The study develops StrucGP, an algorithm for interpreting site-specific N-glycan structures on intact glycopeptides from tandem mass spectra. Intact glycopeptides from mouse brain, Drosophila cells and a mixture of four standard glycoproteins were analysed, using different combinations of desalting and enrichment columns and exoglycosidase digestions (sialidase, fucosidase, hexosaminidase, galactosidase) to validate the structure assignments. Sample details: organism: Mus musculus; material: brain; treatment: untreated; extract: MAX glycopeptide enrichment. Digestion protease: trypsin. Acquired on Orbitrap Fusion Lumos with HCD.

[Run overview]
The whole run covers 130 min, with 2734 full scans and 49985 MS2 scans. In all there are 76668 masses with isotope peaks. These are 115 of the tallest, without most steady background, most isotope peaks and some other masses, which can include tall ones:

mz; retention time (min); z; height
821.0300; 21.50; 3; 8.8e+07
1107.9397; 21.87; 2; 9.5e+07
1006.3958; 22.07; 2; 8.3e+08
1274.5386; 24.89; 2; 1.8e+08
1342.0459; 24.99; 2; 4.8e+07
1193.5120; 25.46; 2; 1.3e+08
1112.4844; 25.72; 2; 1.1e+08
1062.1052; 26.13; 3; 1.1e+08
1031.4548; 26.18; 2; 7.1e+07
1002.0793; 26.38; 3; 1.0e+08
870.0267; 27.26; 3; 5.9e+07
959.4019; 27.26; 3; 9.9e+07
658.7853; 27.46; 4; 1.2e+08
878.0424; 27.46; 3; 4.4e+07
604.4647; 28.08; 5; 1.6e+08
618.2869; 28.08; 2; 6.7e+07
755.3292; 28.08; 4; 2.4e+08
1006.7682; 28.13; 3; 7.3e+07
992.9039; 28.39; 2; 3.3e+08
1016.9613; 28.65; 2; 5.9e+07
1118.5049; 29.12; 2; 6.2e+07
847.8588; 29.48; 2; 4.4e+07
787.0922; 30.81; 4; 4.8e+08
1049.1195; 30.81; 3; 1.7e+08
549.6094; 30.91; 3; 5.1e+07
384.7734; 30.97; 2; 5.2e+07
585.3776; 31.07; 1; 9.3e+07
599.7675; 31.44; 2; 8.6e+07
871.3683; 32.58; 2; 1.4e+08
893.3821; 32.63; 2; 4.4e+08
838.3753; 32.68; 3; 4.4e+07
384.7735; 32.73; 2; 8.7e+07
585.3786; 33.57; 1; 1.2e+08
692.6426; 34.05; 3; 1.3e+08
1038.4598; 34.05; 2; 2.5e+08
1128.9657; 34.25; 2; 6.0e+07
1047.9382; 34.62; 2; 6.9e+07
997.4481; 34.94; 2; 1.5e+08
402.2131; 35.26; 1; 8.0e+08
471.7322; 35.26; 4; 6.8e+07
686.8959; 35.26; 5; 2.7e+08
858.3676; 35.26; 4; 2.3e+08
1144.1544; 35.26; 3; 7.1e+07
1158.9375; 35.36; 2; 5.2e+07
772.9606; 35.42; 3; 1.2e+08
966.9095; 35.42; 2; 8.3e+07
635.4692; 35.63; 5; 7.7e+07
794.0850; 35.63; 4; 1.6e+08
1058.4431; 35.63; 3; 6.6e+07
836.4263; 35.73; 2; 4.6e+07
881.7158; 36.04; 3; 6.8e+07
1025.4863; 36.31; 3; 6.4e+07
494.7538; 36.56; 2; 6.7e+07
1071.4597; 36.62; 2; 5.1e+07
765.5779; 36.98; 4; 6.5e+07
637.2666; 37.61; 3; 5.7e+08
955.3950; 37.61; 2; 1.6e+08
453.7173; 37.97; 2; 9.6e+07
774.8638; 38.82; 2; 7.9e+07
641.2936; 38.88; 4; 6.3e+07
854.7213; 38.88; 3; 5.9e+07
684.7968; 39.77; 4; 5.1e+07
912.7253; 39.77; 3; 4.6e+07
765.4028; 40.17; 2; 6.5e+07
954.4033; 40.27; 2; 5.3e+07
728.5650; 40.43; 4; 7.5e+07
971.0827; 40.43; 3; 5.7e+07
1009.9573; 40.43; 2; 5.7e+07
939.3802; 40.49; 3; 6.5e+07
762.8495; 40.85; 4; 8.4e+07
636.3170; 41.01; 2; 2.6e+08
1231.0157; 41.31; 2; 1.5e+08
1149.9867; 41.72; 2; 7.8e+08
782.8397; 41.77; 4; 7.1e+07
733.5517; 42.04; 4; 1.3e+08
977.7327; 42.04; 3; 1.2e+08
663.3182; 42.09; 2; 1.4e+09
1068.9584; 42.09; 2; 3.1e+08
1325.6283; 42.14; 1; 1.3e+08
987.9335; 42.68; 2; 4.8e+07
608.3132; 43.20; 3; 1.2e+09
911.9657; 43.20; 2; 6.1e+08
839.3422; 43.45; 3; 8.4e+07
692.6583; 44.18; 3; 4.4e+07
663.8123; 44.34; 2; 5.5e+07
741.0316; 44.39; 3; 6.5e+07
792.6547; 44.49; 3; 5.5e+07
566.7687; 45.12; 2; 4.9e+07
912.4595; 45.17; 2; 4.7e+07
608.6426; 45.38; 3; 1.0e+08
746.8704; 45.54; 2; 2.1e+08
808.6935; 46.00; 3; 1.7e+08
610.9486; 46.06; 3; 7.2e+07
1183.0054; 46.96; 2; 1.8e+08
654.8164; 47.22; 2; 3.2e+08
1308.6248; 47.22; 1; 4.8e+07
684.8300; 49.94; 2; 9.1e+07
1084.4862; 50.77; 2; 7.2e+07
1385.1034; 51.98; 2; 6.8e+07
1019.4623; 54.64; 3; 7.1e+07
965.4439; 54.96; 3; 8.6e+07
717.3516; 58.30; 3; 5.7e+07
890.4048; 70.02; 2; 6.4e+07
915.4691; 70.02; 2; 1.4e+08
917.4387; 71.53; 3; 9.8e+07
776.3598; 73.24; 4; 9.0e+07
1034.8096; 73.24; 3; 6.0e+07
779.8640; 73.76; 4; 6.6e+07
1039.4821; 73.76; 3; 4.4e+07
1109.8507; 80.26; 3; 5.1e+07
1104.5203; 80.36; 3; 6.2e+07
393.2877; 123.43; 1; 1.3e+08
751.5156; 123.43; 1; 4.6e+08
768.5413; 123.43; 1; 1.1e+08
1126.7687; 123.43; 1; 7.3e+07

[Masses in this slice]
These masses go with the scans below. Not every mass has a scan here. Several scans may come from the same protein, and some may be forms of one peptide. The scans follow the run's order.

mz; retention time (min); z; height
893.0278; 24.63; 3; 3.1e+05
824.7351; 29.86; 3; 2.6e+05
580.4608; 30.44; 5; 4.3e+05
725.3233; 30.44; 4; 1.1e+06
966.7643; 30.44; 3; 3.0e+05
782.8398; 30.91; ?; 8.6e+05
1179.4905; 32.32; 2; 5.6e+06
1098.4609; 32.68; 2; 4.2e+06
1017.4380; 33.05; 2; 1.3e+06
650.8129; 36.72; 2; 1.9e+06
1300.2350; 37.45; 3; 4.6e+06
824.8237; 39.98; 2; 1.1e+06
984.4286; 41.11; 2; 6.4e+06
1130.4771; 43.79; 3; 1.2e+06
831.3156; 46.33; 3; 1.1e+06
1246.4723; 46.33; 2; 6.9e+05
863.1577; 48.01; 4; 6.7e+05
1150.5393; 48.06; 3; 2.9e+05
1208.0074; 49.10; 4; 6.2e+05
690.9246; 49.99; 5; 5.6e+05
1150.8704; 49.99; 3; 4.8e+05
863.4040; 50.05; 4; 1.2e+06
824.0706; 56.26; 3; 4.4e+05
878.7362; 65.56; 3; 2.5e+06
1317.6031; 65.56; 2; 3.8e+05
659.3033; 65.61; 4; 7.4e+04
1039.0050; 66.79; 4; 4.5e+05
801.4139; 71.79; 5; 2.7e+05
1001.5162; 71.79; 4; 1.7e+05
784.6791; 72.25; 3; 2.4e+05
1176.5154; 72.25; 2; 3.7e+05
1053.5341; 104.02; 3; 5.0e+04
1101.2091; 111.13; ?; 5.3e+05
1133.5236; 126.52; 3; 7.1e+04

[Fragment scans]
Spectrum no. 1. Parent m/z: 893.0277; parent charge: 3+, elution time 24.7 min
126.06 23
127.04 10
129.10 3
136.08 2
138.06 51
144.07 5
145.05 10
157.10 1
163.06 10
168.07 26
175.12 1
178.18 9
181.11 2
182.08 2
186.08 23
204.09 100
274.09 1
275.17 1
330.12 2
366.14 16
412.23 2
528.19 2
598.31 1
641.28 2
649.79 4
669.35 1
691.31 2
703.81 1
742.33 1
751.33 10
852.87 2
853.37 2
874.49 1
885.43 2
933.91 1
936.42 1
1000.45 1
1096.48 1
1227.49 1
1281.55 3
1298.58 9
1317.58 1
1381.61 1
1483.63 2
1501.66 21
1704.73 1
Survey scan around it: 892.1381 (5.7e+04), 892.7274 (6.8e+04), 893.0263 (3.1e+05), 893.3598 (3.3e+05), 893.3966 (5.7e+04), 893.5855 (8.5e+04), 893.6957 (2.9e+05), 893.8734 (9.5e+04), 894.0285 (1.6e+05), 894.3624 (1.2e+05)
What each peak is: 275.17 [y2 +QK]; 412.23 [y3 +H]; 598.31 [y4 +W]; 669.35 [y5 +A]; 885.43 [y7 +SE]; 1000.45 [y8 +D]; 129.10 [y1-H2O]; 1096.48 [y9-H2O]; 157.10 [a2]; 138.06 [oxonium HexNAc fragment]; 144.07 [oxonium HexNAc fragment]; 168.07 [oxonium HexNAc-2H2O]; 186.08 [oxonium HexNAc-H2O]; 204.09 [oxonium HexNAc]; 366.14 [oxonium HexHexNAc]; 528.19 [oxonium Hex2HexNAc]; 649.79 [Y0++]; 751.33 [Y1++]; 852.87 [Y2++]; 933.91 [Y3++]; 1298.58 [Y0]; 1501.66 [Y1]; 1704.73 [Y2]; 853.37 [Y2++ M+1]
Leading candidate: SPN(+1378.48)DSEAWHQK
ID confidence: good
From: Pre-B-cell leukemia transcription factor-interacting protein 1 (Pbxip1, Q3TVI8)

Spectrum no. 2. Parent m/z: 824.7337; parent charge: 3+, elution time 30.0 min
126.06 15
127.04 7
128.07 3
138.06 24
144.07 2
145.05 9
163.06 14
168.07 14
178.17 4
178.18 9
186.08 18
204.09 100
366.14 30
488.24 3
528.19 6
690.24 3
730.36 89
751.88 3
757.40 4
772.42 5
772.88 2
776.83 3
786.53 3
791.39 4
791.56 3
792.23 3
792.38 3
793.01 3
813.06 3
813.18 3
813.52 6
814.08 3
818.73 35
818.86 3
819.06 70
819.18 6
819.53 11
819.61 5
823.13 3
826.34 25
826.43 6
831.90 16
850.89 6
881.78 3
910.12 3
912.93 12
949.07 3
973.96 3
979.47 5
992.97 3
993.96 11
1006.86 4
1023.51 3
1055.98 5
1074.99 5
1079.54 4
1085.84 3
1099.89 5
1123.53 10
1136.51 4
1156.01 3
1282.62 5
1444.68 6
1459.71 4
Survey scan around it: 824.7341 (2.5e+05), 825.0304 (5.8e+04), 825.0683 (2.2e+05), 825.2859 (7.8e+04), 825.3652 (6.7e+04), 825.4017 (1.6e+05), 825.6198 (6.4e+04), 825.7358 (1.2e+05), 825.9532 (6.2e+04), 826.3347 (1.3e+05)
What each peak is: -
Leading candidate: no confident match

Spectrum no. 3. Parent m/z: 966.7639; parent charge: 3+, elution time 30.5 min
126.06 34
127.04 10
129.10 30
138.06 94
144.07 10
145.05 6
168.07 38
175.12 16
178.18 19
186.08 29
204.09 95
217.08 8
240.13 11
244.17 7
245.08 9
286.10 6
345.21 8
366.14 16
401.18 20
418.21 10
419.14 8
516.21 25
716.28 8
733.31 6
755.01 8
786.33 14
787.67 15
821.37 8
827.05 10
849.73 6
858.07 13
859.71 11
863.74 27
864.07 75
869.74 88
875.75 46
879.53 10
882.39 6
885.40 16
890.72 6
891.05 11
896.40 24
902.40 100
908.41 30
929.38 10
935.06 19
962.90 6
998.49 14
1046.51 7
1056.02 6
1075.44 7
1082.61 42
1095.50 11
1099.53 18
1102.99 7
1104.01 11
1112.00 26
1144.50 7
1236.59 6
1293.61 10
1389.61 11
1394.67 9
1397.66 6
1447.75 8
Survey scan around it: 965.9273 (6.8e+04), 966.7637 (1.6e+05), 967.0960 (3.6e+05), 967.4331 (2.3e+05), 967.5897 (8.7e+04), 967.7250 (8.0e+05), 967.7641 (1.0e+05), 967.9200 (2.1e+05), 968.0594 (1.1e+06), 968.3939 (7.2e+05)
What each peak is: 175.12 [y1 +R]; 418.21 [y3 +QD]; 786.33 [y6 +C(+57.02)AH]; 885.40 [y7 +V]; 998.49 [y8 +I]; 1099.53 [y9 +T]; 1236.59 [y10 +H]; 1293.61 [y11 +G]; 1394.67 [y12 +T]; 1112.00 [y20++]; 419.14 [b4]; 401.18 [y3-NH3]; 1102.99 [y20-H2O++]; 286.10 [b3-H2O]
Leading candidate: SSEDEKPGDESSQQTGHTIVC(+57.02)AHQDR
ID confidence: good
From: Acyl-CoA-binding domain-containing protein 5 (Acbd5, Q5XG73)

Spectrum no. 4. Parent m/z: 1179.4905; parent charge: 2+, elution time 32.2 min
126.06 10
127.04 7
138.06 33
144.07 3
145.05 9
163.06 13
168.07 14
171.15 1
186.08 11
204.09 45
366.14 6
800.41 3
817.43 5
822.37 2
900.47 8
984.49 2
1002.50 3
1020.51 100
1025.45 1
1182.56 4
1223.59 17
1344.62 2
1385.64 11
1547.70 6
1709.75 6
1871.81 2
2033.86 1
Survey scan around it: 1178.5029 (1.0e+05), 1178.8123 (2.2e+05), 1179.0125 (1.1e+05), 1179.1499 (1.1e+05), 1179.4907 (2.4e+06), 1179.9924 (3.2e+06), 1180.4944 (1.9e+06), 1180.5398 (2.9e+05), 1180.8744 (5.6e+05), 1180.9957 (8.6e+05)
What each peak is: -
Leading candidate: no reliable match

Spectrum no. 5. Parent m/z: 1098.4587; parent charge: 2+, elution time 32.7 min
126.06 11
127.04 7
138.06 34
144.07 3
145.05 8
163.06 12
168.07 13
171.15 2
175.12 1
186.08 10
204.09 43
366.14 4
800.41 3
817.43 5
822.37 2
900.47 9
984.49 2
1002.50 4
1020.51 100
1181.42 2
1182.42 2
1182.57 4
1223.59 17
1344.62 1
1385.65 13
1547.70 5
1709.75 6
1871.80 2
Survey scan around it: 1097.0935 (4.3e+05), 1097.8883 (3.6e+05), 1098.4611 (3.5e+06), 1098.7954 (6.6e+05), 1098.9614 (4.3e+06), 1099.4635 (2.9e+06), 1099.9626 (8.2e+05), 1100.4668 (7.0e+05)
What each peak is: -
Leading candidate: no peptide assigned

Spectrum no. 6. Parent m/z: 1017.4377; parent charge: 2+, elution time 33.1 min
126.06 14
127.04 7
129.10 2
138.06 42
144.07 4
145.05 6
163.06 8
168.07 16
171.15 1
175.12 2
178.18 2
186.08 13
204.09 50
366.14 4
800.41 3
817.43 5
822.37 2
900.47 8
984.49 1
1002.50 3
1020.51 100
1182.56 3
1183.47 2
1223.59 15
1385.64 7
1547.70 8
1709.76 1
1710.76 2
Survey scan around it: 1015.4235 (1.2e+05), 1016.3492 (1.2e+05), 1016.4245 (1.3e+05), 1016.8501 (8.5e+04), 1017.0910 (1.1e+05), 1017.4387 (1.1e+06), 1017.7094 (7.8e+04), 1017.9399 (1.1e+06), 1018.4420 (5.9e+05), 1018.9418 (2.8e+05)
What each peak is: -
Leading candidate: none found

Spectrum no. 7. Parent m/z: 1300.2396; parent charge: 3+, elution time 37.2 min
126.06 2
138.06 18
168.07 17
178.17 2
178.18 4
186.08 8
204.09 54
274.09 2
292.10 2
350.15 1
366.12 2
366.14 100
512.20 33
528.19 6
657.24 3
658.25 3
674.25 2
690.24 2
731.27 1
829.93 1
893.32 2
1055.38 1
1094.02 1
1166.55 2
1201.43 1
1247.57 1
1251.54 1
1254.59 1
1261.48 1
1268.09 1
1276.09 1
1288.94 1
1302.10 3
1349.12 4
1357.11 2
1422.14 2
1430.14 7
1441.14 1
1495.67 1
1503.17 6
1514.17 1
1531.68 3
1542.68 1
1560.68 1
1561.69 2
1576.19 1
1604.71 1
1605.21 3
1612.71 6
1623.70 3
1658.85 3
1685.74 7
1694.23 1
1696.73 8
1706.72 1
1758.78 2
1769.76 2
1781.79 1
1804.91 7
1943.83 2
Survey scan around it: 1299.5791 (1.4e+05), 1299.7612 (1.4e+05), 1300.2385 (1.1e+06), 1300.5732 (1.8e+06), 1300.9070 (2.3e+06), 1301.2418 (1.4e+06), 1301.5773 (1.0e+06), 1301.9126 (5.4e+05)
What each peak is: -
Leading candidate: not identified

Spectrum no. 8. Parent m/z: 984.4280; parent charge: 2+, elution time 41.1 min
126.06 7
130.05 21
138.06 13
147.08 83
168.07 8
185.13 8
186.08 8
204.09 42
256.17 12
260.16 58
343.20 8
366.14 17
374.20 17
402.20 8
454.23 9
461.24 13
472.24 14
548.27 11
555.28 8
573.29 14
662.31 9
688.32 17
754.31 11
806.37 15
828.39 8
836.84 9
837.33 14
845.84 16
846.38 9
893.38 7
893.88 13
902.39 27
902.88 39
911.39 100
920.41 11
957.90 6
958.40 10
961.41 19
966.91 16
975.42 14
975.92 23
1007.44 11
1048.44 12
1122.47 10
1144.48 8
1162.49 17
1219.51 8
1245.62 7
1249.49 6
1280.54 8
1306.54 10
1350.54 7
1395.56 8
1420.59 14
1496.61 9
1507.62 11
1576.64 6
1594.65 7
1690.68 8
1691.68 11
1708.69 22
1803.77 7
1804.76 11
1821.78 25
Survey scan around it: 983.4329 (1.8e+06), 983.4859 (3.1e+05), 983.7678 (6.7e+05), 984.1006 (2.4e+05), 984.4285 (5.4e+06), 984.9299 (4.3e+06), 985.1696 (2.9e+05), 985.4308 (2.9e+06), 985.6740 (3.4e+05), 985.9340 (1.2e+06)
What each peak is: 147.08 [y1 +Q]; 260.16 [y2 +I]; 374.20 [y3 +N]; 461.24 [y4 +S]; 548.27 [y5 +S]; 662.31 [y6 +N]; 806.37 [y8 +GS]; 920.41 [y9 +N]; 1007.44 [y10 +S]; 1122.47 [y11 +D]; 1280.54 [y13 +GT]; 1395.56 [y14 +N(+0.98)]; 1496.61 [y15 +T]; 185.13 [b2 +AL]; 256.17 [b3 +A]; 343.20 [b4 +S]; 472.24 [b5 +E]; 573.29 [b6 +T]; 688.32 [b7 +N(+0.98)]; 846.38 [b9 +GT]; 961.41 [b10 +D]; 1048.44 [b11 +S]; 1162.49 [b12 +N]; 1219.51 [b13 +G]; 1306.54 [b14 +S]; 1420.59 [b15 +N]; 1507.62 [b16 +S]; 1594.65 [b17 +S]; 1708.69 [b18 +N]; 1821.78 [b19 +I]; 130.05 [y1-NH3]; 454.23 [b5-H2O]; 555.28 [b6-H2O]; 1144.48 [b12-H2O]; 1576.64 [b17-H2O]; 1690.68 [b18-H2O]; 1691.68 [b18-NH3]; 1803.77 [b19-H2O]; 1804.76 [b19-NH3]; 975.42 [prec-H2O++]; 975.92 [prec-NH3++]; 402.20 [internal SSNI]
Leading candidate: ALASETN(+0.98)GTDSNGSNSSNIQ
ID confidence: firm
From: Protein phosphatase 3 catalytic subunit alpha (Ppp3ca, P63328)

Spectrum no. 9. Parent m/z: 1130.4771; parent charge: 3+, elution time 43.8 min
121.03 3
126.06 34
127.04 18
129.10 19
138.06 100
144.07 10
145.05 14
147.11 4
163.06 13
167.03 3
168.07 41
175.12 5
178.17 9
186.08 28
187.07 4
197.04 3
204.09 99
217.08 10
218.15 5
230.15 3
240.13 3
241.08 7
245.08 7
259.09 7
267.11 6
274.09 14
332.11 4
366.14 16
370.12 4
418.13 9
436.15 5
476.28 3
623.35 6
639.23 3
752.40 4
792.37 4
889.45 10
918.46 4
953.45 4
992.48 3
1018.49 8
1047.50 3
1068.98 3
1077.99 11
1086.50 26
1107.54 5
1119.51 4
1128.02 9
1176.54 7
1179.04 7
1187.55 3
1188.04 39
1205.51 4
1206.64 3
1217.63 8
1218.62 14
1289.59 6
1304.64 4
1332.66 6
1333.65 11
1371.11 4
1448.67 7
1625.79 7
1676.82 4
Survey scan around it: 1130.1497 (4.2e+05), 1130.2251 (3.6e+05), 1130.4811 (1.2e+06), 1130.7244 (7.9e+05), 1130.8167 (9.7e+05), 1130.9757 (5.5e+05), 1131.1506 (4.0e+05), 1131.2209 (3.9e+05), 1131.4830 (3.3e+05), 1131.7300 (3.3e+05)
What each peak is: -
Leading candidate: none found

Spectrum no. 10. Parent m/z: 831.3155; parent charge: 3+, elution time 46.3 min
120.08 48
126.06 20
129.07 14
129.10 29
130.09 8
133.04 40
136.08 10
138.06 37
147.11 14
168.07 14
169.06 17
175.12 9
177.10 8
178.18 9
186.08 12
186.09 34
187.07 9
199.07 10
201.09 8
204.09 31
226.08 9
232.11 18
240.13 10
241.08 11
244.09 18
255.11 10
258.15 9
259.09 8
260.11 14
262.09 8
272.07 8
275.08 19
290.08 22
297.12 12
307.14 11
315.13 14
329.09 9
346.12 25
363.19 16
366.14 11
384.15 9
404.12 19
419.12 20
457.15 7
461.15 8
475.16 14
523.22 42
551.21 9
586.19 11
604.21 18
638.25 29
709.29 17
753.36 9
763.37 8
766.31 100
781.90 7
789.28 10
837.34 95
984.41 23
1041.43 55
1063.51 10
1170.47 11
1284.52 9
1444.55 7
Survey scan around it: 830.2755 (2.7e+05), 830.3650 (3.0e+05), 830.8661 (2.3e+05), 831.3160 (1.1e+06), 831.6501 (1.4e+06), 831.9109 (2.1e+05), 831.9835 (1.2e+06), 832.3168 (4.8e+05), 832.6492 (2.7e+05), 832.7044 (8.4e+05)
What each peak is: 147.11 [y1 +K]; 363.19 [y3 +SE]; 523.22 [y4 +C(+57.02)]; 638.25 [y5 +D]; 709.29 [y6 +A]; 766.31 [y7 +G]; 837.34 [y8 +A]; 984.41 [y9 +F]; 1041.43 [y10 +G]; 1170.47 [y11 +E]; 1284.52 [y12 +N]; 1444.55 [y13 +C(+57.02)]; 186.09 [b2 +GQ]; 346.12 [b3 +C(+57.02)]; 475.16 [b4 +E]; 604.21 [b5 +E]; 789.28 [b7 +GQ]; 129.10 [y1-H2O]; 130.09 [y1-NH3]; 258.15 [y2-H2O]; 169.06 [b2-NH3]; 329.09 [b3-NH3]; 457.15 [b4-H2O]; 586.19 [b5-H2O]; 129.07 [internal AG]; 187.07 [internal EG]; 226.08 [internal NE-H2O]; 232.11 [internal C(+57.02)V-CO]; 241.08 [internal EE-H2O]; 244.09 [internal NE]; 259.09 [internal EE]; 260.11 [internal C(+57.02)V]; 262.09 [internal C(+57.02)E-CO]; 272.07 [internal C(+57.02)E-H2O]; 275.08 [internal C(+57.02)N]; 290.08 [internal C(+57.02)E]; 297.12 [internal EGQ-H2O]; 315.13 [internal EGQ]; 404.12 [internal C(+57.02)NE]; 419.12 [internal C(+57.02)EE]; 461.15 [internal C(+57.02)NEG]; 120.08 [F immonium]; 133.04 [C(cam) immonium]
Leading candidate: GQC(+57.02)EEGQC(+57.02)VC(+57.02)NEGFAGADC(+57.02)SEK
ID confidence: firm
From: Tenascin (Tnc, Q80YX1)

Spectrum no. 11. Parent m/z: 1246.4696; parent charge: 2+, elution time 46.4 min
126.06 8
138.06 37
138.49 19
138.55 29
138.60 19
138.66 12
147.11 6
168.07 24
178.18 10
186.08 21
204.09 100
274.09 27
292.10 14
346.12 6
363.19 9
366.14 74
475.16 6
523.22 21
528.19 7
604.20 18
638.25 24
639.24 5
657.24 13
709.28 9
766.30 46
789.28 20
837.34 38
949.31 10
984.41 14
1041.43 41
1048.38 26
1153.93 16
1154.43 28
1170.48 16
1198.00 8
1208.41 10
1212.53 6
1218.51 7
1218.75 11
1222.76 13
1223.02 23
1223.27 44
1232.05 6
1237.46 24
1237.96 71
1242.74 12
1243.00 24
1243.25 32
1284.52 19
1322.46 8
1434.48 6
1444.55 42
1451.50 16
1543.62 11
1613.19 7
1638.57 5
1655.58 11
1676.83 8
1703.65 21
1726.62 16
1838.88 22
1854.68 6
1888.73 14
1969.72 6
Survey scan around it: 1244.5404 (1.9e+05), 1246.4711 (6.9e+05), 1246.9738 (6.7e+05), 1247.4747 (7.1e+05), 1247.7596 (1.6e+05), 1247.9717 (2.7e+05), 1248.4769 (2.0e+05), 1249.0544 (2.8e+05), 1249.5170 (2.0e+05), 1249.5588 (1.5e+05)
Same neutral mass as scan 10, at another charge and at about the same time. The peaks in common include that scan's y6, y7, y8, y9, y10, y11, y12 and y13.
What each peak is: 147.11 [y1 +K]; 363.19 [y3 +SE]; 523.22 [y4 +C(+57.02)]; 638.25 [y5 +D]; 709.28 [y6 +A]; 766.30 [y7 +G]; 837.34 [y8 +A]; 984.41 [y9 +F]; 1041.43 [y10 +G]; 1170.48 [y11 +E]; 1284.52 [y12 +N]; 1444.55 [y13 +C(+57.02)]; 1543.62 [y14 +V]; 1703.65 [y15 +C(+57.02)]; 1888.73 [y17 +GQ]; 1153.93 [y20++ +C(+57.02)EE]; 346.12 [b3 +GQC(+57.02)]; 475.16 [b4 +E]; 604.20 [b5 +E]; 789.28 [b7 +GQ]; 949.31 [b8 +C(+57.02)]; 1048.38 [b9 +V]; 1208.41 [b10 +C(+57.02)]; 1322.46 [b11 +N]; 1451.50 [b12 +E]; 1655.58 [b14 +GF]; 1726.62 [b15 +A]; 1854.68 [b17 +GA]; 1969.72 [b18 +D]; 1434.48 [b12-NH3]; 1638.57 [b14-NH3]; 1237.46 [prec-H2O++]; 1237.96 [prec-NH3++]; 1154.43 [y20++ M+1]
Leading candidate: GQC(+57.02)EEGQC(+57.02)VC(+57.02)NEGFAGADC(+57.02)SEK
ID confidence: firm
From: Tenascin (Tnc, Q80YX1)

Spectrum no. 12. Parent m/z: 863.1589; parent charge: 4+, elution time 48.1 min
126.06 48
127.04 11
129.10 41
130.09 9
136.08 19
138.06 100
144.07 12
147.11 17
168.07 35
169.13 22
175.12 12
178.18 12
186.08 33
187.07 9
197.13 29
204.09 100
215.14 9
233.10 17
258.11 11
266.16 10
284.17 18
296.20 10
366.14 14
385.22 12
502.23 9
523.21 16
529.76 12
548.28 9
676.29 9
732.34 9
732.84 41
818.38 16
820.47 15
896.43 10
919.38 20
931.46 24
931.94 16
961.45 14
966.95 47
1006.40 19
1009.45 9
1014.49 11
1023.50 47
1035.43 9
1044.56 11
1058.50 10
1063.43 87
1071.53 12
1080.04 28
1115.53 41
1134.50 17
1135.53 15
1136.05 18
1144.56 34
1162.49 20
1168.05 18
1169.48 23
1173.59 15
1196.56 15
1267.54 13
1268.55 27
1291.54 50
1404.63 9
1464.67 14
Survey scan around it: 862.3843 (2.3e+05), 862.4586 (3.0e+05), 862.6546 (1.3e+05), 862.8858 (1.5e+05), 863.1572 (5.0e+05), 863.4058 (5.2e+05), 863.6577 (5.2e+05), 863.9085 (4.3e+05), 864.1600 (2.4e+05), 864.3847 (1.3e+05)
What each peak is: 147.11 [y1 +K]; 284.17 [y2 +H]; 385.22 [y3 +T]; 548.28 [y4 +Y]; 961.45 [y9]; 1058.50 [y10 +P]; 529.76 [y10++]; 1115.53 [y11 +G]; 966.95 [y18++]; 1023.50 [y19++ +L]; 1080.04 [y20++ +I]; 1144.56 [y21++ +E]; 502.23 [b4]; 676.29 [b6 +SS]; 919.38 [b9 +GEG]; 1006.40 [b10 +S]; 1063.43 [b11 +G]; 1291.54 [b13 +VE]; 1404.63 [b14 +I]; 1168.05 [b22++]; 1196.56 [b23++ +G]; 129.10 [y1-H2O]; 130.09 [y1-NH3]; 266.16 [y2-H2O]; 1014.49 [y19-H2O++]; 1071.53 [y20-NH3++]; 1136.05 [y21-NH3++]; 523.21 [b11-H2O++]; 187.07 [internal GE]; 136.08 [Y immonium]
Leading candidate: SREESSGEGSGVEILANRPYTDGPGGNGQYTHK
ID confidence: firm
From: Membrane-associated phosphatidylinositol transfer protein 1 (Pitpnm1, O35954)

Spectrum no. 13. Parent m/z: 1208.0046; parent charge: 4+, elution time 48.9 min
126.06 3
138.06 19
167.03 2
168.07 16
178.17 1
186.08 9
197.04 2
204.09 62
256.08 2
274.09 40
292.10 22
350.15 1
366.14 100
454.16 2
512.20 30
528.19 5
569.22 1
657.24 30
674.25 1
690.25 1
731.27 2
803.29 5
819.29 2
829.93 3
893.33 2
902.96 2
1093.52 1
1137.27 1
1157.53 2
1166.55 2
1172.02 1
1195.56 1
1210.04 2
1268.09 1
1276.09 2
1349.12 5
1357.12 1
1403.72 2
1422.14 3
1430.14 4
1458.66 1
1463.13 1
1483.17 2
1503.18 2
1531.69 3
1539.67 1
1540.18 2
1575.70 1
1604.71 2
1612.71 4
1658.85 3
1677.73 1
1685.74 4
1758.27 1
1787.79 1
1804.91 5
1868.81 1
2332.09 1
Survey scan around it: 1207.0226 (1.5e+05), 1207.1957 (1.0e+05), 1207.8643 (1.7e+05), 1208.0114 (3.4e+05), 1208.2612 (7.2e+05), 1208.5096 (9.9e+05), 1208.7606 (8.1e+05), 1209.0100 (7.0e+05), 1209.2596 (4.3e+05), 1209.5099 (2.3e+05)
What each peak is: -
Leading candidate: no peptide assigned

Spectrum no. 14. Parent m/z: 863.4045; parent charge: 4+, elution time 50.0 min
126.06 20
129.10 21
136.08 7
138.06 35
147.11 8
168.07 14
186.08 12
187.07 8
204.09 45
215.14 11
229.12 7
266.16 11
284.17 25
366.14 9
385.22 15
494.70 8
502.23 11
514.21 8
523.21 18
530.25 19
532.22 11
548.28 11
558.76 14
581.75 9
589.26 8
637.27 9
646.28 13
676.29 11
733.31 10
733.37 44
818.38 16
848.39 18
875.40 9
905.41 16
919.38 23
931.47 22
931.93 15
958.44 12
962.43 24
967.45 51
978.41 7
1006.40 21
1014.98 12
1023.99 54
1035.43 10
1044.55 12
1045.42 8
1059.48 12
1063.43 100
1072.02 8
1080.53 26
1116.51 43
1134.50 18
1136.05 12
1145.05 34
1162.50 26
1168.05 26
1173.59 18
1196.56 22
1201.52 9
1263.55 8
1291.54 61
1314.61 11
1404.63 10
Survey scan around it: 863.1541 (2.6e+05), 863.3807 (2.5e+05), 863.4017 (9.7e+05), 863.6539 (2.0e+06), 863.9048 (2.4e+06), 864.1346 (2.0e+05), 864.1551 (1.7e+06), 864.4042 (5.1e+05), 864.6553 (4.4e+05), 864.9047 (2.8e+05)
Relative to scan 12, this peptide measures about 0.98 Da heavier. Shared peaks include that scan's b13, b14, b22++, b23++, y1, y2, y3 and y4. Moved by the same mass, divided by the ion's charge: scan 12's y9 to 962.43, y10 to 1059.48, y10++ to 530.25, y11 to 1116.51, y18++ to 967.45.
What each peak is: 147.11 [y1 +K]; 284.17 [y2 +H]; 385.22 [y3 +T]; 548.28 [y4 +Y]; 733.37 [y6 +GQ]; 848.39 [y7 +N(+0.98)]; 905.41 [y8 +G]; 962.43 [y9 +G]; 1059.48 [y10 +P]; 530.25 [y10++]; 1116.51 [y11 +G]; 558.76 [y11++]; 931.93 [y17++]; 967.45 [y18++ +A]; 1023.99 [y19++ +L]; 1080.53 [y20++ +I]; 1145.05 [y21++ +E]; 502.23 [b4]; 589.26 [b5 +S]; 676.29 [b6 +S]; 733.31 [b7 +G]; 919.38 [b9 +EG]; 1006.40 [b10 +S]; 1063.43 [b11 +G]; 532.22 [b11++]; 1162.50 [b12 +V]; 581.75 [b12++]; 1291.54 [b13 +E]; 646.28 [b13++]; 1404.63 [b14 +I]; 1168.05 [b22++]; 1196.56 [b23++ +G]; 129.10 [y1-H2O]; 266.16 [y2-H2O]; 958.44 [y18-H2O++]; 1014.98 [y19-H2O++]; 1072.02 [y20-NH3++]; 1136.05 [y21-H2O++]; 494.70 [b10-H2O++]; 1045.42 [b11-H2O]; 523.21 [b11-H2O++]; 637.27 [b13-H2O++]; 978.41 [a10]; 1134.50 [a12]; 1263.55 [a13]; 187.07 [internal GE]; 229.12 [internal VE]; 136.08 [Y immonium]
Leading candidate: SREESSGEGSGVEILANRPYTDGPGGN(+0.98)GQYTHK
ID confidence: firm
From: Membrane-associated phosphatidylinositol transfer protein 1 (Pitpnm1, O35954)

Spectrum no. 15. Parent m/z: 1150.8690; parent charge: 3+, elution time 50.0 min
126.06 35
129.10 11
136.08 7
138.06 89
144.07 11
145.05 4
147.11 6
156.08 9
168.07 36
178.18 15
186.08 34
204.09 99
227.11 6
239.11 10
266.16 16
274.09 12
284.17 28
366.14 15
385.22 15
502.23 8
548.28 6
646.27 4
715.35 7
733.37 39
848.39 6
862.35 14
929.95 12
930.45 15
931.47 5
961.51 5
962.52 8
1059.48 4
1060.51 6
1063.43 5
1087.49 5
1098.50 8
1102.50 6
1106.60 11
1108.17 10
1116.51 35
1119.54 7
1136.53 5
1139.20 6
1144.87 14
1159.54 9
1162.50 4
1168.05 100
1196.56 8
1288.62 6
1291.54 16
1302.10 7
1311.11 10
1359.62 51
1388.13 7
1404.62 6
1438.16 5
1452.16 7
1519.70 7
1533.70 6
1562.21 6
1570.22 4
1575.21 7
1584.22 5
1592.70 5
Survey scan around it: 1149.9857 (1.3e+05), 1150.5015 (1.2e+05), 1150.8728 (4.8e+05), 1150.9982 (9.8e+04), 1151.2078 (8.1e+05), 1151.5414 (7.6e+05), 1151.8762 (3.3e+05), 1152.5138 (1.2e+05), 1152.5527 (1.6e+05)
The same neutral mass as scan 14, at another charge and at about the same time. Shared peaks include scan 14's y1, y2, y3, y4, y6, y7, y10 and y11.
What each peak is: 147.11 [y1 +K]; 284.17 [y2 +H]; 385.22 [y3 +T]; 548.28 [y4 +Y]; 733.37 [y6 +GQ]; 848.39 [y7 +N(+0.98)]; 1059.48 [y10 +PGG]; 1116.51 [y11 +G]; 1592.70 [y15]; 502.23 [b4]; 862.35 [b8]; 1063.43 [b11 +GSG]; 1162.50 [b12 +V]; 1291.54 [b13 +E]; 646.27 [b13++]; 1404.62 [b14 +I]; 929.95 [b18++]; 1168.05 [b22++]; 1196.56 [b23++ +G]; 1302.10 [b26++ +PGG]; 1359.62 [b27++ +N(+0.98)]; 1388.13 [b28++ +G]; 1452.16 [b29++ +Q]; 1533.70 [b30++ +Y]; 1584.22 [b31++ +T]; 129.10 [y1-H2O]; 266.16 [y2-H2O]; 715.35 [y6-H2O]; 1098.50 [y11-H2O]; 1136.53 [y21-NH3++]; 227.11 [b2-NH3]; 1159.54 [b22-NH3++]; 1575.21 [b31-H2O++]; 1144.87 [prec-H2O+++]; 239.11 [internal TH]; 136.08 [Y immonium]; 930.45 [b18++ M+1]
Leading candidate: SREESSGEGSGVEILANRPYTDGPGGN(+0.98)GQYTHK
ID confidence: firm
From: Membrane-associated phosphatidylinositol transfer protein 1 (Pitpnm1, O35954)

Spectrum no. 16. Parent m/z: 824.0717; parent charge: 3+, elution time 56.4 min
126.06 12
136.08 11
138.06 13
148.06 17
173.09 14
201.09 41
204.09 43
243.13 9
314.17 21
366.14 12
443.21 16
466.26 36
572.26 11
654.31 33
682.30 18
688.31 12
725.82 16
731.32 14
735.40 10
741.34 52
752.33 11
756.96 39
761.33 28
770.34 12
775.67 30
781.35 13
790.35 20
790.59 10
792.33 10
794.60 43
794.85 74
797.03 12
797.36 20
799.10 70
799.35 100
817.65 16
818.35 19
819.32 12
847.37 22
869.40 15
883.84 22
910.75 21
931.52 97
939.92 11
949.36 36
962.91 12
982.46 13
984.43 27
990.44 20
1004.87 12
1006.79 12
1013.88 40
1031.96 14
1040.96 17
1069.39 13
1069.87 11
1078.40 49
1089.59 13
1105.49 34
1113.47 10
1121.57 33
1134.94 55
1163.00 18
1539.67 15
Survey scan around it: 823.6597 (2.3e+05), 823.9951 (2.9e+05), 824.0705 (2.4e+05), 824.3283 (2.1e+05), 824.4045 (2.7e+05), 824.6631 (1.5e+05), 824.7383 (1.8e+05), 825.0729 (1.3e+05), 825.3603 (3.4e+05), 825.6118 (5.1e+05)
What each peak is: 735.40 [y7]; 931.52 [y9 +PV]; 466.26 [y9++]; 1089.59 [y11 +SA]; 1539.67 [b15]; 770.34 [b15++]; 682.30 [b13-H2O++]; 725.82 [b14-H2O++]; 761.33 [b15-H2O++]; 990.44 [b20-NH3++]; 136.08 [Y immonium]
Leading candidate: SGYSTARSAYSSYSAPVSSSLSVR
ID confidence: tentative
From: Neurofilament light polypeptide (Nefl, P08551), if the peptide is right

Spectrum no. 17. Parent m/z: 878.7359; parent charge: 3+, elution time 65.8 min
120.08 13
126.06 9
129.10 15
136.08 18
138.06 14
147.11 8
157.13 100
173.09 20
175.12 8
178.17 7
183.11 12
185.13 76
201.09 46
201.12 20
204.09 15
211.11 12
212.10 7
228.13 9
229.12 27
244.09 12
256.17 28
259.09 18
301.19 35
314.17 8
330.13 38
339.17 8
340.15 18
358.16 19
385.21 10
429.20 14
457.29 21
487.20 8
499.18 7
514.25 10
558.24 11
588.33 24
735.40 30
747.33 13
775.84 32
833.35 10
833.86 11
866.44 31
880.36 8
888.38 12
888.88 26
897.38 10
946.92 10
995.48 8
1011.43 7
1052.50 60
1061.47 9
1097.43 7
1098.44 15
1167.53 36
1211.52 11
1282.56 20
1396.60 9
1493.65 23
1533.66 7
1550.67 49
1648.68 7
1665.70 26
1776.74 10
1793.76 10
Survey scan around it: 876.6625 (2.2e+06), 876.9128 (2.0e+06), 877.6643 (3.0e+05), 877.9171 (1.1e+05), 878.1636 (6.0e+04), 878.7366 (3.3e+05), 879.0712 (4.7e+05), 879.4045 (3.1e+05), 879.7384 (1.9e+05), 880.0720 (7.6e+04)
What each peak is: 147.11 [y1 +K]; 301.19 [y3 +PG]; 457.29 [y4 +R]; 588.33 [y5 +M]; 735.40 [y6 +F]; 866.44 [y7 +M]; 995.48 [y8 +E]; 1052.50 [y9 +G]; 1167.53 [y10 +D]; 1282.56 [y11 +D]; 1396.60 [y12 +N]; 1493.65 [y13 +P]; 747.33 [y13++]; 1550.67 [y14 +G]; 775.84 [y14++]; 1665.70 [y15 +D]; 833.35 [y15++]; 1793.76 [y16 +Q]; 897.38 [y16++]; 946.92 [y17++ +V]; 1011.43 [y18++ +E]; 185.13 [b2 +AL]; 256.17 [b3 +A]; 385.21 [b4 +E]; 514.25 [b5 +E]; 129.10 [y1-H2O]; 1533.66 [y14-NH3]; 1648.68 [y15-NH3]; 1776.74 [y16-NH3]; 888.38 [y16-H2O++]; 888.88 [y16-NH3++]; 157.13 [a2]; 173.09 [internal AE-CO]; 201.09 [internal AE]; 201.12 [internal EV-CO]; 211.11 [internal EV-H2O]; 212.10 [internal PN]; 228.13 [internal VQ]; 229.12 [internal EV]; 244.09 [internal QD]; 259.09 [internal EE]; 314.17 [internal LAE]; 330.13 [internal AEE]; 340.15 [internal EEV-H2O]; 358.16 [internal EEV]; 429.20 [internal AEEV]; 487.20 [internal EEVE]; 499.18 [internal PNDDG]; 120.08 [F immonium]; 833.86 [y15++ M+1]
Leading candidate: ALAEEVEVQDGPNDDGEMFMRPGK
ID confidence: firm
From: Cytochrome c1, heme protein, mitochondrial (Cyc1, Q9D0M3)

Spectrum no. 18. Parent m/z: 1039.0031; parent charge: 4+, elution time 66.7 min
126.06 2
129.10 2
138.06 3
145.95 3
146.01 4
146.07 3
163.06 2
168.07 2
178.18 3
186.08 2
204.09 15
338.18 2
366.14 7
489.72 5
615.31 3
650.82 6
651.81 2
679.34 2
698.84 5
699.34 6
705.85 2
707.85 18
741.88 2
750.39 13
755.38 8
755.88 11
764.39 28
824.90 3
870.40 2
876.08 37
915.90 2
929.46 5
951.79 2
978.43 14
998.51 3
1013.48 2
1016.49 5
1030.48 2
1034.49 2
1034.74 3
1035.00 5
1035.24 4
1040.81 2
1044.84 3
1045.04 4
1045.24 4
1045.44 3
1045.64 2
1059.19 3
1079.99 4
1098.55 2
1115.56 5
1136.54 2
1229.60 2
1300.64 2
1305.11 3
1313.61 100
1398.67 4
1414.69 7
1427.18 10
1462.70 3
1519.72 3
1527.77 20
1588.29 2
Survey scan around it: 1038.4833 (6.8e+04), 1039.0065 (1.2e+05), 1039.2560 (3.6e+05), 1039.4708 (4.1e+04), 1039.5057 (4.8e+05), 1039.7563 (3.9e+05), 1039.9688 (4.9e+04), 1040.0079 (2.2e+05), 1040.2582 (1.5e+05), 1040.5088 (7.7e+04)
What each peak is: 338.18 [y2 +YR]; 978.43 [y8]; 489.72 [y8++]; 915.90 [y16++]; 1079.99 [y19++ +QSL]; 1136.54 [y20++ +I]; 1313.61 [y23++ +PEQ]; 876.08 [y23+++]; 1398.67 [y25++ +GI]; 1427.18 [y26++ +G]; 951.79 [y26+++]; 1462.70 [y27++ +A]; 1519.72 [y28++ +N]; 1013.48 [y28+++]; 929.46 [b8]; 1016.49 [b9 +S]; 1115.56 [b10 +V]; 1229.60 [b11 +N]; 615.31 [b11++]; 1300.64 [b12 +A]; 650.82 [b12++]; 679.34 [b13++ +G]; 1414.69 [b14 +G]; 707.85 [b14++]; 1527.77 [b15 +I]; 764.39 [b15++]; 1588.29 [b30++]; 1059.19 [b30+++]; 1305.11 [y23-NH3++]; 698.84 [b14-H2O++]; 699.34 [b14-NH3++]; 755.38 [b15-H2O++]; 755.88 [b15-NH3++]; 1034.74 [prec-NH3++++]; 1035.00 [prec-NH3++++ M+1]; 1035.24 [prec-NH3++++ M+2]
Leading candidate: VKEENSEISVNAGGIPEQIQSLSVHDSQAQPNANEDYR
ID confidence: good
From: STE20/SPS1-related proline-alanine-rich protein kinase (Stk39, Q9Z1W9)

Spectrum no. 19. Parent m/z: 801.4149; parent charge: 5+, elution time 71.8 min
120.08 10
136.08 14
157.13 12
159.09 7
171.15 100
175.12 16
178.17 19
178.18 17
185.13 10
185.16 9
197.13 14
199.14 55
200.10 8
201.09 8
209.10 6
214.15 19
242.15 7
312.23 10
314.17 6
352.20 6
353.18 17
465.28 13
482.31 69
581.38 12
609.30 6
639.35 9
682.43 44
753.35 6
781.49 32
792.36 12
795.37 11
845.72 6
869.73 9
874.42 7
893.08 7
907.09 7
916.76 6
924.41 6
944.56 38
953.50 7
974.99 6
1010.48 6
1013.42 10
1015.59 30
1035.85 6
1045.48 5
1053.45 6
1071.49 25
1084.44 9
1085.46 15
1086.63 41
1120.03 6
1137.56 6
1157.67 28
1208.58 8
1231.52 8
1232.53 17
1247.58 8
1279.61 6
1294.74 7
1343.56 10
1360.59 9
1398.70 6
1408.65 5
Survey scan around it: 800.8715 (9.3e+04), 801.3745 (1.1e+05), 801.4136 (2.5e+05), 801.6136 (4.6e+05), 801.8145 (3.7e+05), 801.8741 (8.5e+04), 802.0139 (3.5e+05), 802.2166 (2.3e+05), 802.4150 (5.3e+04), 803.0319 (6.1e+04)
What each peak is: 175.12 [y1 +R]; 482.31 [y4 +PPL]; 581.38 [y5 +V]; 682.43 [y6 +T]; 781.49 [y7 +V]; 944.56 [y8 +Y]; 1015.59 [y9 +A]; 1086.63 [y10 +A]; 1157.67 [y11 +A]; 1294.74 [y12 +H]; 1137.56 [y19++]; 199.14 [b2 +VV]; 312.23 [b3 +L]; 465.28 [y4-NH3]; 639.35 [y12-NH3++]; 171.15 [a2]; 157.13 [internal LA-CO]; 185.13 [internal LA]; 197.13 [internal VP]; 201.09 [internal AE]; 209.10 [internal AH]; 314.17 [internal LAE]; 136.08 [Y immonium]; 159.09 [W immonium]
Leading candidate: VVLAETTNAHATLTGLHYYHQDWSHAAAYVTVPPLR
ID confidence: good
From: Dihydropyrimidinase-related protein 5 (Dpysl5, Q9EQF6)

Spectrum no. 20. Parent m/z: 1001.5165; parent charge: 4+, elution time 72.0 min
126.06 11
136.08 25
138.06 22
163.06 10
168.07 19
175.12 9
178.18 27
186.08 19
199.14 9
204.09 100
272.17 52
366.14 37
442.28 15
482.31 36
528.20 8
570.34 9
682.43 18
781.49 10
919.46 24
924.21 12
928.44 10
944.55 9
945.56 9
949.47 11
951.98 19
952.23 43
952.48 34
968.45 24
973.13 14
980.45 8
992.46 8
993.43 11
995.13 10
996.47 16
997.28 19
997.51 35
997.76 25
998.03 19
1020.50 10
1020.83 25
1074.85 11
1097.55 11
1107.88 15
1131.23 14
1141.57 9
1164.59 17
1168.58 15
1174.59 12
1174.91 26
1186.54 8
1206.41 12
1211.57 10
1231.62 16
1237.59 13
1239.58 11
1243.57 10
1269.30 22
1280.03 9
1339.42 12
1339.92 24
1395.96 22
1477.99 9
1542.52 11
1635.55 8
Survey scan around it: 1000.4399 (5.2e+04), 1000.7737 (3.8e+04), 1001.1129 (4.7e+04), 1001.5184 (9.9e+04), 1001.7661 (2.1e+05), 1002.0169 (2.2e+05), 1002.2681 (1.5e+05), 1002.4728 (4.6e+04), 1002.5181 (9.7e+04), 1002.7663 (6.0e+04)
Same neutral mass as scan 19, at another charge and at about the same time. The peaks in common include that scan's b2, y1, y4, y6, y7 and y8.
What each peak is: 175.12 [y1 +R]; 482.31 [y4 +PPL]; 682.43 [y6 +TV]; 781.49 [y7 +V]; 944.55 [y8 +Y]; 1164.59 [y31+++]; 951.98 [y34++++ +LAE]; 199.14 [b2 +VV]; 949.47 [b25+++]; 973.13 [b26+++ +A]; 1020.50 [b28+++ +AA]; 1074.85 [b29+++ +Y]; 1107.88 [b30+++ +V]; 1141.57 [b31+++ +T]; 1174.59 [b32+++ +V]; 570.34 [y11-H2O++]; 136.08 [Y immonium]; 952.23 [y34++++ M+1]; 952.48 [y34++++ M+2]; 1020.83 [b28+++ M+1]
Leading candidate: VVLAETTNAHATLTGLHYYHQDWSHAAAYVTVPPLR
ID confidence: good
From: Dihydropyrimidinase-related protein 5 (Dpysl5, Q9EQF6)

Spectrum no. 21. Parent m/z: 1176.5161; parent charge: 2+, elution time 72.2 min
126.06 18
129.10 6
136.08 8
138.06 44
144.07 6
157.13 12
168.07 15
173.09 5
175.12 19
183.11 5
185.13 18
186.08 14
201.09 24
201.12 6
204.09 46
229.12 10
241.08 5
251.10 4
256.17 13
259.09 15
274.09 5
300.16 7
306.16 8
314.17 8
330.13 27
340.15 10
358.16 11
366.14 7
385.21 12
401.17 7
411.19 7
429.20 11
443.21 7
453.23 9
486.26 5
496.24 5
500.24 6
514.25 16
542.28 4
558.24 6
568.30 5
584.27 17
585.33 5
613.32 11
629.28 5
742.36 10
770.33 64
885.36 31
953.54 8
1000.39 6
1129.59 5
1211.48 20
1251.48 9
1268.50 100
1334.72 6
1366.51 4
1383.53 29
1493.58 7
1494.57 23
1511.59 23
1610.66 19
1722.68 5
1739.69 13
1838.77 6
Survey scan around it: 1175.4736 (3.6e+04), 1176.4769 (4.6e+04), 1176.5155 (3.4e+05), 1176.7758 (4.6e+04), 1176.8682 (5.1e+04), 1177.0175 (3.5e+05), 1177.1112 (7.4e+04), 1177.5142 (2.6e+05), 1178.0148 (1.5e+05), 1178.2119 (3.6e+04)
Relative to scan 17, the neutral mass is about 282.17 Da lighter. Shared peaks include that scan's b2, b3, b4 and b5. Moved by the same mass: that scan's y4 to 175.12 (y1 here), y5 to 306.16 (y2 here), y6 to 453.23 (y3 here), y7 to 584.27 (y4 here), y9 to 770.33 (y6 here).
What each peak is: 175.12 [y1 +R]; 306.16 [y2 +M]; 453.23 [y3 +F]; 584.27 [y4 +M]; 770.33 [y6 +GE]; 885.36 [y7 +D]; 1000.39 [y8 +D]; 1211.48 [y10 +PN]; 1268.50 [y11 +G]; 1383.53 [y12 +D]; 1511.59 [y13 +Q]; 1610.66 [y14 +V]; 1838.77 [y16 +VE]; 185.13 [b2 +AL]; 256.17 [b3 +A]; 385.21 [b4 +E]; 514.25 [b5 +E]; 613.32 [b6 +V]; 742.36 [b7 +E]; 1251.48 [y11-NH3]; 1366.51 [y12-NH3]; 1493.58 [y13-H2O]; 1494.57 [y13-NH3]; 1722.68 [y15-NH3]; 496.24 [b5-H2O]; 157.13 [a2]; 486.26 [a5]; 585.33 [a6]; 173.09 [internal AE-CO]; 201.09 [internal AE]; 201.12 [internal EV-CO]; 229.12 [internal EV]; 241.08 [internal EE-H2O]; 259.09 [internal EE]; 314.17 [internal LAE]; 330.13 [internal AEE]; 340.15 [internal EEV-H2O]; 358.16 [internal EEV]; 429.20 [internal AEEV]; 443.21 [internal LAEE]
Leading candidate: ALAEEVEVQDGPNDDGEMFMR
ID confidence: firm
From: Cytochrome c1, heme protein, mitochondrial (Cyc1, Q9D0M3)

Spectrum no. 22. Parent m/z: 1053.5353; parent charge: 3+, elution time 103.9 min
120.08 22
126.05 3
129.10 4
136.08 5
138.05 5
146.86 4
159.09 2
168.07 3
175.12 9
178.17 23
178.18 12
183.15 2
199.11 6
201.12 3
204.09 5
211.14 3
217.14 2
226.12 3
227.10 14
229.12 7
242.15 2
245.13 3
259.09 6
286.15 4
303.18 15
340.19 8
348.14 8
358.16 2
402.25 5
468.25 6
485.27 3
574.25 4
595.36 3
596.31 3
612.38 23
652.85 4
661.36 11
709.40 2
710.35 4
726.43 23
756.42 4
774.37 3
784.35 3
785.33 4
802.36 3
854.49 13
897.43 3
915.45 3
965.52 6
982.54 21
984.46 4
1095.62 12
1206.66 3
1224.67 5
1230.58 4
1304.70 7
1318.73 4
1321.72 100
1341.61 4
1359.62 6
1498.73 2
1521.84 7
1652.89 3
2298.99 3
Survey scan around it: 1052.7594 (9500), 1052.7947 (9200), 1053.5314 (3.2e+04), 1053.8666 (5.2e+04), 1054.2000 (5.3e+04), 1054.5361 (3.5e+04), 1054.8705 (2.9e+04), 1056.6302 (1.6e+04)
What each peak is: 175.12 [y1 +R]; 303.18 [y2 +Q]; 402.25 [y3 +V]; 612.38 [y5 +PL]; 726.43 [y6 +N]; 854.49 [y7 +Q]; 982.54 [y8 +Q]; 1095.62 [y9 +L]; 1224.67 [y10 +E]; 1321.72 [y11 +P]; 661.36 [y11++]; 1521.84 [y13 +SL]; 1652.89 [y14 +M]; 229.12 [b2 +LD]; 802.36 [b8]; 915.45 [b9 +L]; 1230.58 [b12 +SVE]; 1359.62 [b13 +E]; 286.15 [y2-NH3]; 595.36 [y5-NH3]; 709.40 [y6-NH3]; 965.52 [y8-NH3]; 1206.66 [y10-H2O]; 1304.70 [y11-NH3]; 652.85 [y11-NH3++]; 784.35 [b8-H2O]; 785.33 [b8-NH3]; 897.43 [b9-H2O]; 984.46 [b10-H2O]; 1341.61 [b13-H2O]; 201.12 [a2]; 183.15 [internal LP-CO]; 199.11 [internal PE-CO]; 211.14 [internal LP]; 227.10 [internal PE]; 242.15 [internal LQ]; 259.09 [internal EE]; 340.19 [internal LPE]; 358.16 [internal VEE]; 468.25 [internal PELQ]; 596.31 [internal PELQQ]; 710.35 [internal PELQQN]; 120.08 [F immonium]
Leading candidate: LDLDNSGSLSVEEFMSLPELQQNPLVQR
ID confidence: firm
From: Calcineurin subunit B type 1 (Ppp3r1, Q63810)

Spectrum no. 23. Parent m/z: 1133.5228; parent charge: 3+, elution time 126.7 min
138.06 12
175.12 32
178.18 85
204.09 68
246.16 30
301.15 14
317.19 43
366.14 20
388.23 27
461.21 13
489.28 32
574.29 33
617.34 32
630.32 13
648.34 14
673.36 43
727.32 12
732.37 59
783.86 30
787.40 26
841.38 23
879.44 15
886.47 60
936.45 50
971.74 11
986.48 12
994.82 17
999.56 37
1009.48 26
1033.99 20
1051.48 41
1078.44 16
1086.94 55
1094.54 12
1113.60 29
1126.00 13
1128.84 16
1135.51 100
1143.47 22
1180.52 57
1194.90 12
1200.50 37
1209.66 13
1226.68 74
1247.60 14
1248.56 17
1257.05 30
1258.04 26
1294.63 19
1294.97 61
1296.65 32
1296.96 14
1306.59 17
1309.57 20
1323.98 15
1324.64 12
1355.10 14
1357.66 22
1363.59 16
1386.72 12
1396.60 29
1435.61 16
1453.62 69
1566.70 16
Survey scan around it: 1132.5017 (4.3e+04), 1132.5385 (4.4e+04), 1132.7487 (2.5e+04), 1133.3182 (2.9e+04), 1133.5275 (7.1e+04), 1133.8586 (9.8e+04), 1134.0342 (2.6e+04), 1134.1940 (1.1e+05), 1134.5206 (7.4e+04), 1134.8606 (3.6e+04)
What each peak is: 175.12 [y1 +R]; 246.16 [y2 +A]; 317.19 [y3 +A]; 388.23 [y4 +A]; 489.28 [y5 +T]; 617.34 [y7 +GA]; 732.37 [y8 +D]; 879.44 [y9 +F]; 936.45 [y10 +G]; 1051.48 [y11 +D]; 1180.52 [y12 +E]; 1309.57 [y13 +E]; 1396.60 [y14 +S]; 1453.62 [y15 +G]; 727.32 [y15++]; 1566.70 [y16 +L]; 783.86 [y16++]; 1086.94 [y21++]; 1143.47 [y22++ +I]; 1200.50 [y23++ +N]; 1257.05 [y24++ +L]; 1306.59 [y25++ +V]; 1363.59 [y26++ +N]; 461.21 [b4]; 574.29 [b5 +L]; 673.36 [b6 +V]; 787.40 [b7 +N]; 886.47 [b8 +V]; 999.56 [b9 +L]; 1113.60 [b10 +N]; 1226.68 [b11 +I]; 1386.72 [b12 +C(+57.02)]; 1435.61 [y15-H2O]; 1355.10 [y26-NH3++]; 1209.66 [b11-NH3]; 301.15 [internal GATA]
Leading candidate: VTEMLVNVLNIC(+57.02)SDDELGSEEDGFDGATAAAR
ID confidence: firm
From: Protein phosphatase 3 catalytic subunit alpha (Ppp3ca, P63328)

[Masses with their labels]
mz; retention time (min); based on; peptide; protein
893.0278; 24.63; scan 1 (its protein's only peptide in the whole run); SPN(+1378.48)DSEAWHQK; Pbxip1 (rests on one peptide)
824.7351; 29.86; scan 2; no label; -
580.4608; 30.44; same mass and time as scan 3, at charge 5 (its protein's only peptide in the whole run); SSEDEKPGDESSQQTGHTIVC(+57.02)AHQDR; Acbd5 (rests on one peptide)
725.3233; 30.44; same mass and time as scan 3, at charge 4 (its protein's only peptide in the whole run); SSEDEKPGDESSQQTGHTIVC(+57.02)AHQDR; Acbd5 (rests on one peptide)
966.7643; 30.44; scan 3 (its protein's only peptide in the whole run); SSEDEKPGDESSQQTGHTIVC(+57.02)AHQDR; Acbd5 (rests on one peptide)
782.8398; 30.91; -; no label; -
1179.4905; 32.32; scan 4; no label; -
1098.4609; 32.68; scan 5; no label; -
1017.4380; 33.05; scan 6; no label; -
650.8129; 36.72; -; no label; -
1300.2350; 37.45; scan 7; no label; -
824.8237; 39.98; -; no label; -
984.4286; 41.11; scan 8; ALASETN(+0.98)GTDSNGSNSSNIQ; Ppp3ca
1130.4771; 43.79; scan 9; no label; -
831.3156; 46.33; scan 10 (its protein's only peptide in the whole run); GQC(+57.02)EEGQC(+57.02)VC(+57.02)NEGFAGADC(+57.02)SEK; Tnc (rests on one peptide)
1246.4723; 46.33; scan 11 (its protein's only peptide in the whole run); GQC(+57.02)EEGQC(+57.02)VC(+57.02)NEGFAGADC(+57.02)SEK; Tnc (rests on one peptide)
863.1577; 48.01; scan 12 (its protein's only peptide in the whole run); SREESSGEGSGVEILANRPYTDGPGGNGQYTHK; Pitpnm1 (rests on one peptide)
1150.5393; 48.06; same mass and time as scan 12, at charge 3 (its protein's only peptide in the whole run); SREESSGEGSGVEILANRPYTDGPGGNGQYTHK; Pitpnm1 (rests on one peptide)
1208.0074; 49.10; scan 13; no label; -
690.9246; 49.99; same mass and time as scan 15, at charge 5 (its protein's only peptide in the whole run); SREESSGEGSGVEILANRPYTDGPGGN(+0.98)GQYTHK; Pitpnm1 (rests on one peptide)
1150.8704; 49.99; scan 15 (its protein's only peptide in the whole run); SREESSGEGSGVEILANRPYTDGPGGN(+0.98)GQYTHK; Pitpnm1 (rests on one peptide)
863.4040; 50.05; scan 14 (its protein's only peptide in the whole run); SREESSGEGSGVEILANRPYTDGPGGN(+0.98)GQYTHK; Pitpnm1 (rests on one peptide)
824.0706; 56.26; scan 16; SGYSTARSAYSSYSAPVSSSLSVR (uncertain); Nefl, if the peptide is right
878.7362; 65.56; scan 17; ALAEEVEVQDGPNDDGEMFMRPGK; Cyc1
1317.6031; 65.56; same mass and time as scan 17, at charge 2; ALAEEVEVQDGPNDDGEMFMRPGK; Cyc1
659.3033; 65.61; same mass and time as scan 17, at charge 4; ALAEEVEVQDGPNDDGEMFMRPGK; Cyc1
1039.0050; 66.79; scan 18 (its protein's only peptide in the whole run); VKEENSEISVNAGGIPEQIQSLSVHDSQAQPNANEDYR; Stk39 (rests on one peptide)
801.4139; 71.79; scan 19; VVLAETTNAHATLTGLHYYHQDWSHAAAYVTVPPLR; Dpysl5
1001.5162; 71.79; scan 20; VVLAETTNAHATLTGLHYYHQDWSHAAAYVTVPPLR; Dpysl5
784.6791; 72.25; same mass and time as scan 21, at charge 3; ALAEEVEVQDGPNDDGEMFMR; Cyc1
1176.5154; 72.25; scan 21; ALAEEVEVQDGPNDDGEMFMR; Cyc1
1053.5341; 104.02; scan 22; LDLDNSGSLSVEEFMSLPELQQNPLVQR; Ppp3r1
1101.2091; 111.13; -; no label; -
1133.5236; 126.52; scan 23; VTEMLVNVLNIC(+57.02)SDDELGSEEDGFDGATAAAR; Ppp3ca

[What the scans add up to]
- Scans 8 and 23: 2 peptides of Protein phosphatase 3 catalytic subunit alpha (Ppp3ca, P63328). These scans cover residues 361-392 and 502-521 of its 521 residues.
- Scans 17 and 21: 2 peptides of Cytochrome c1, heme protein, mitochondrial (Cyc1, Q9D0M3). These scans cover residues 147-170 of its 325 residues.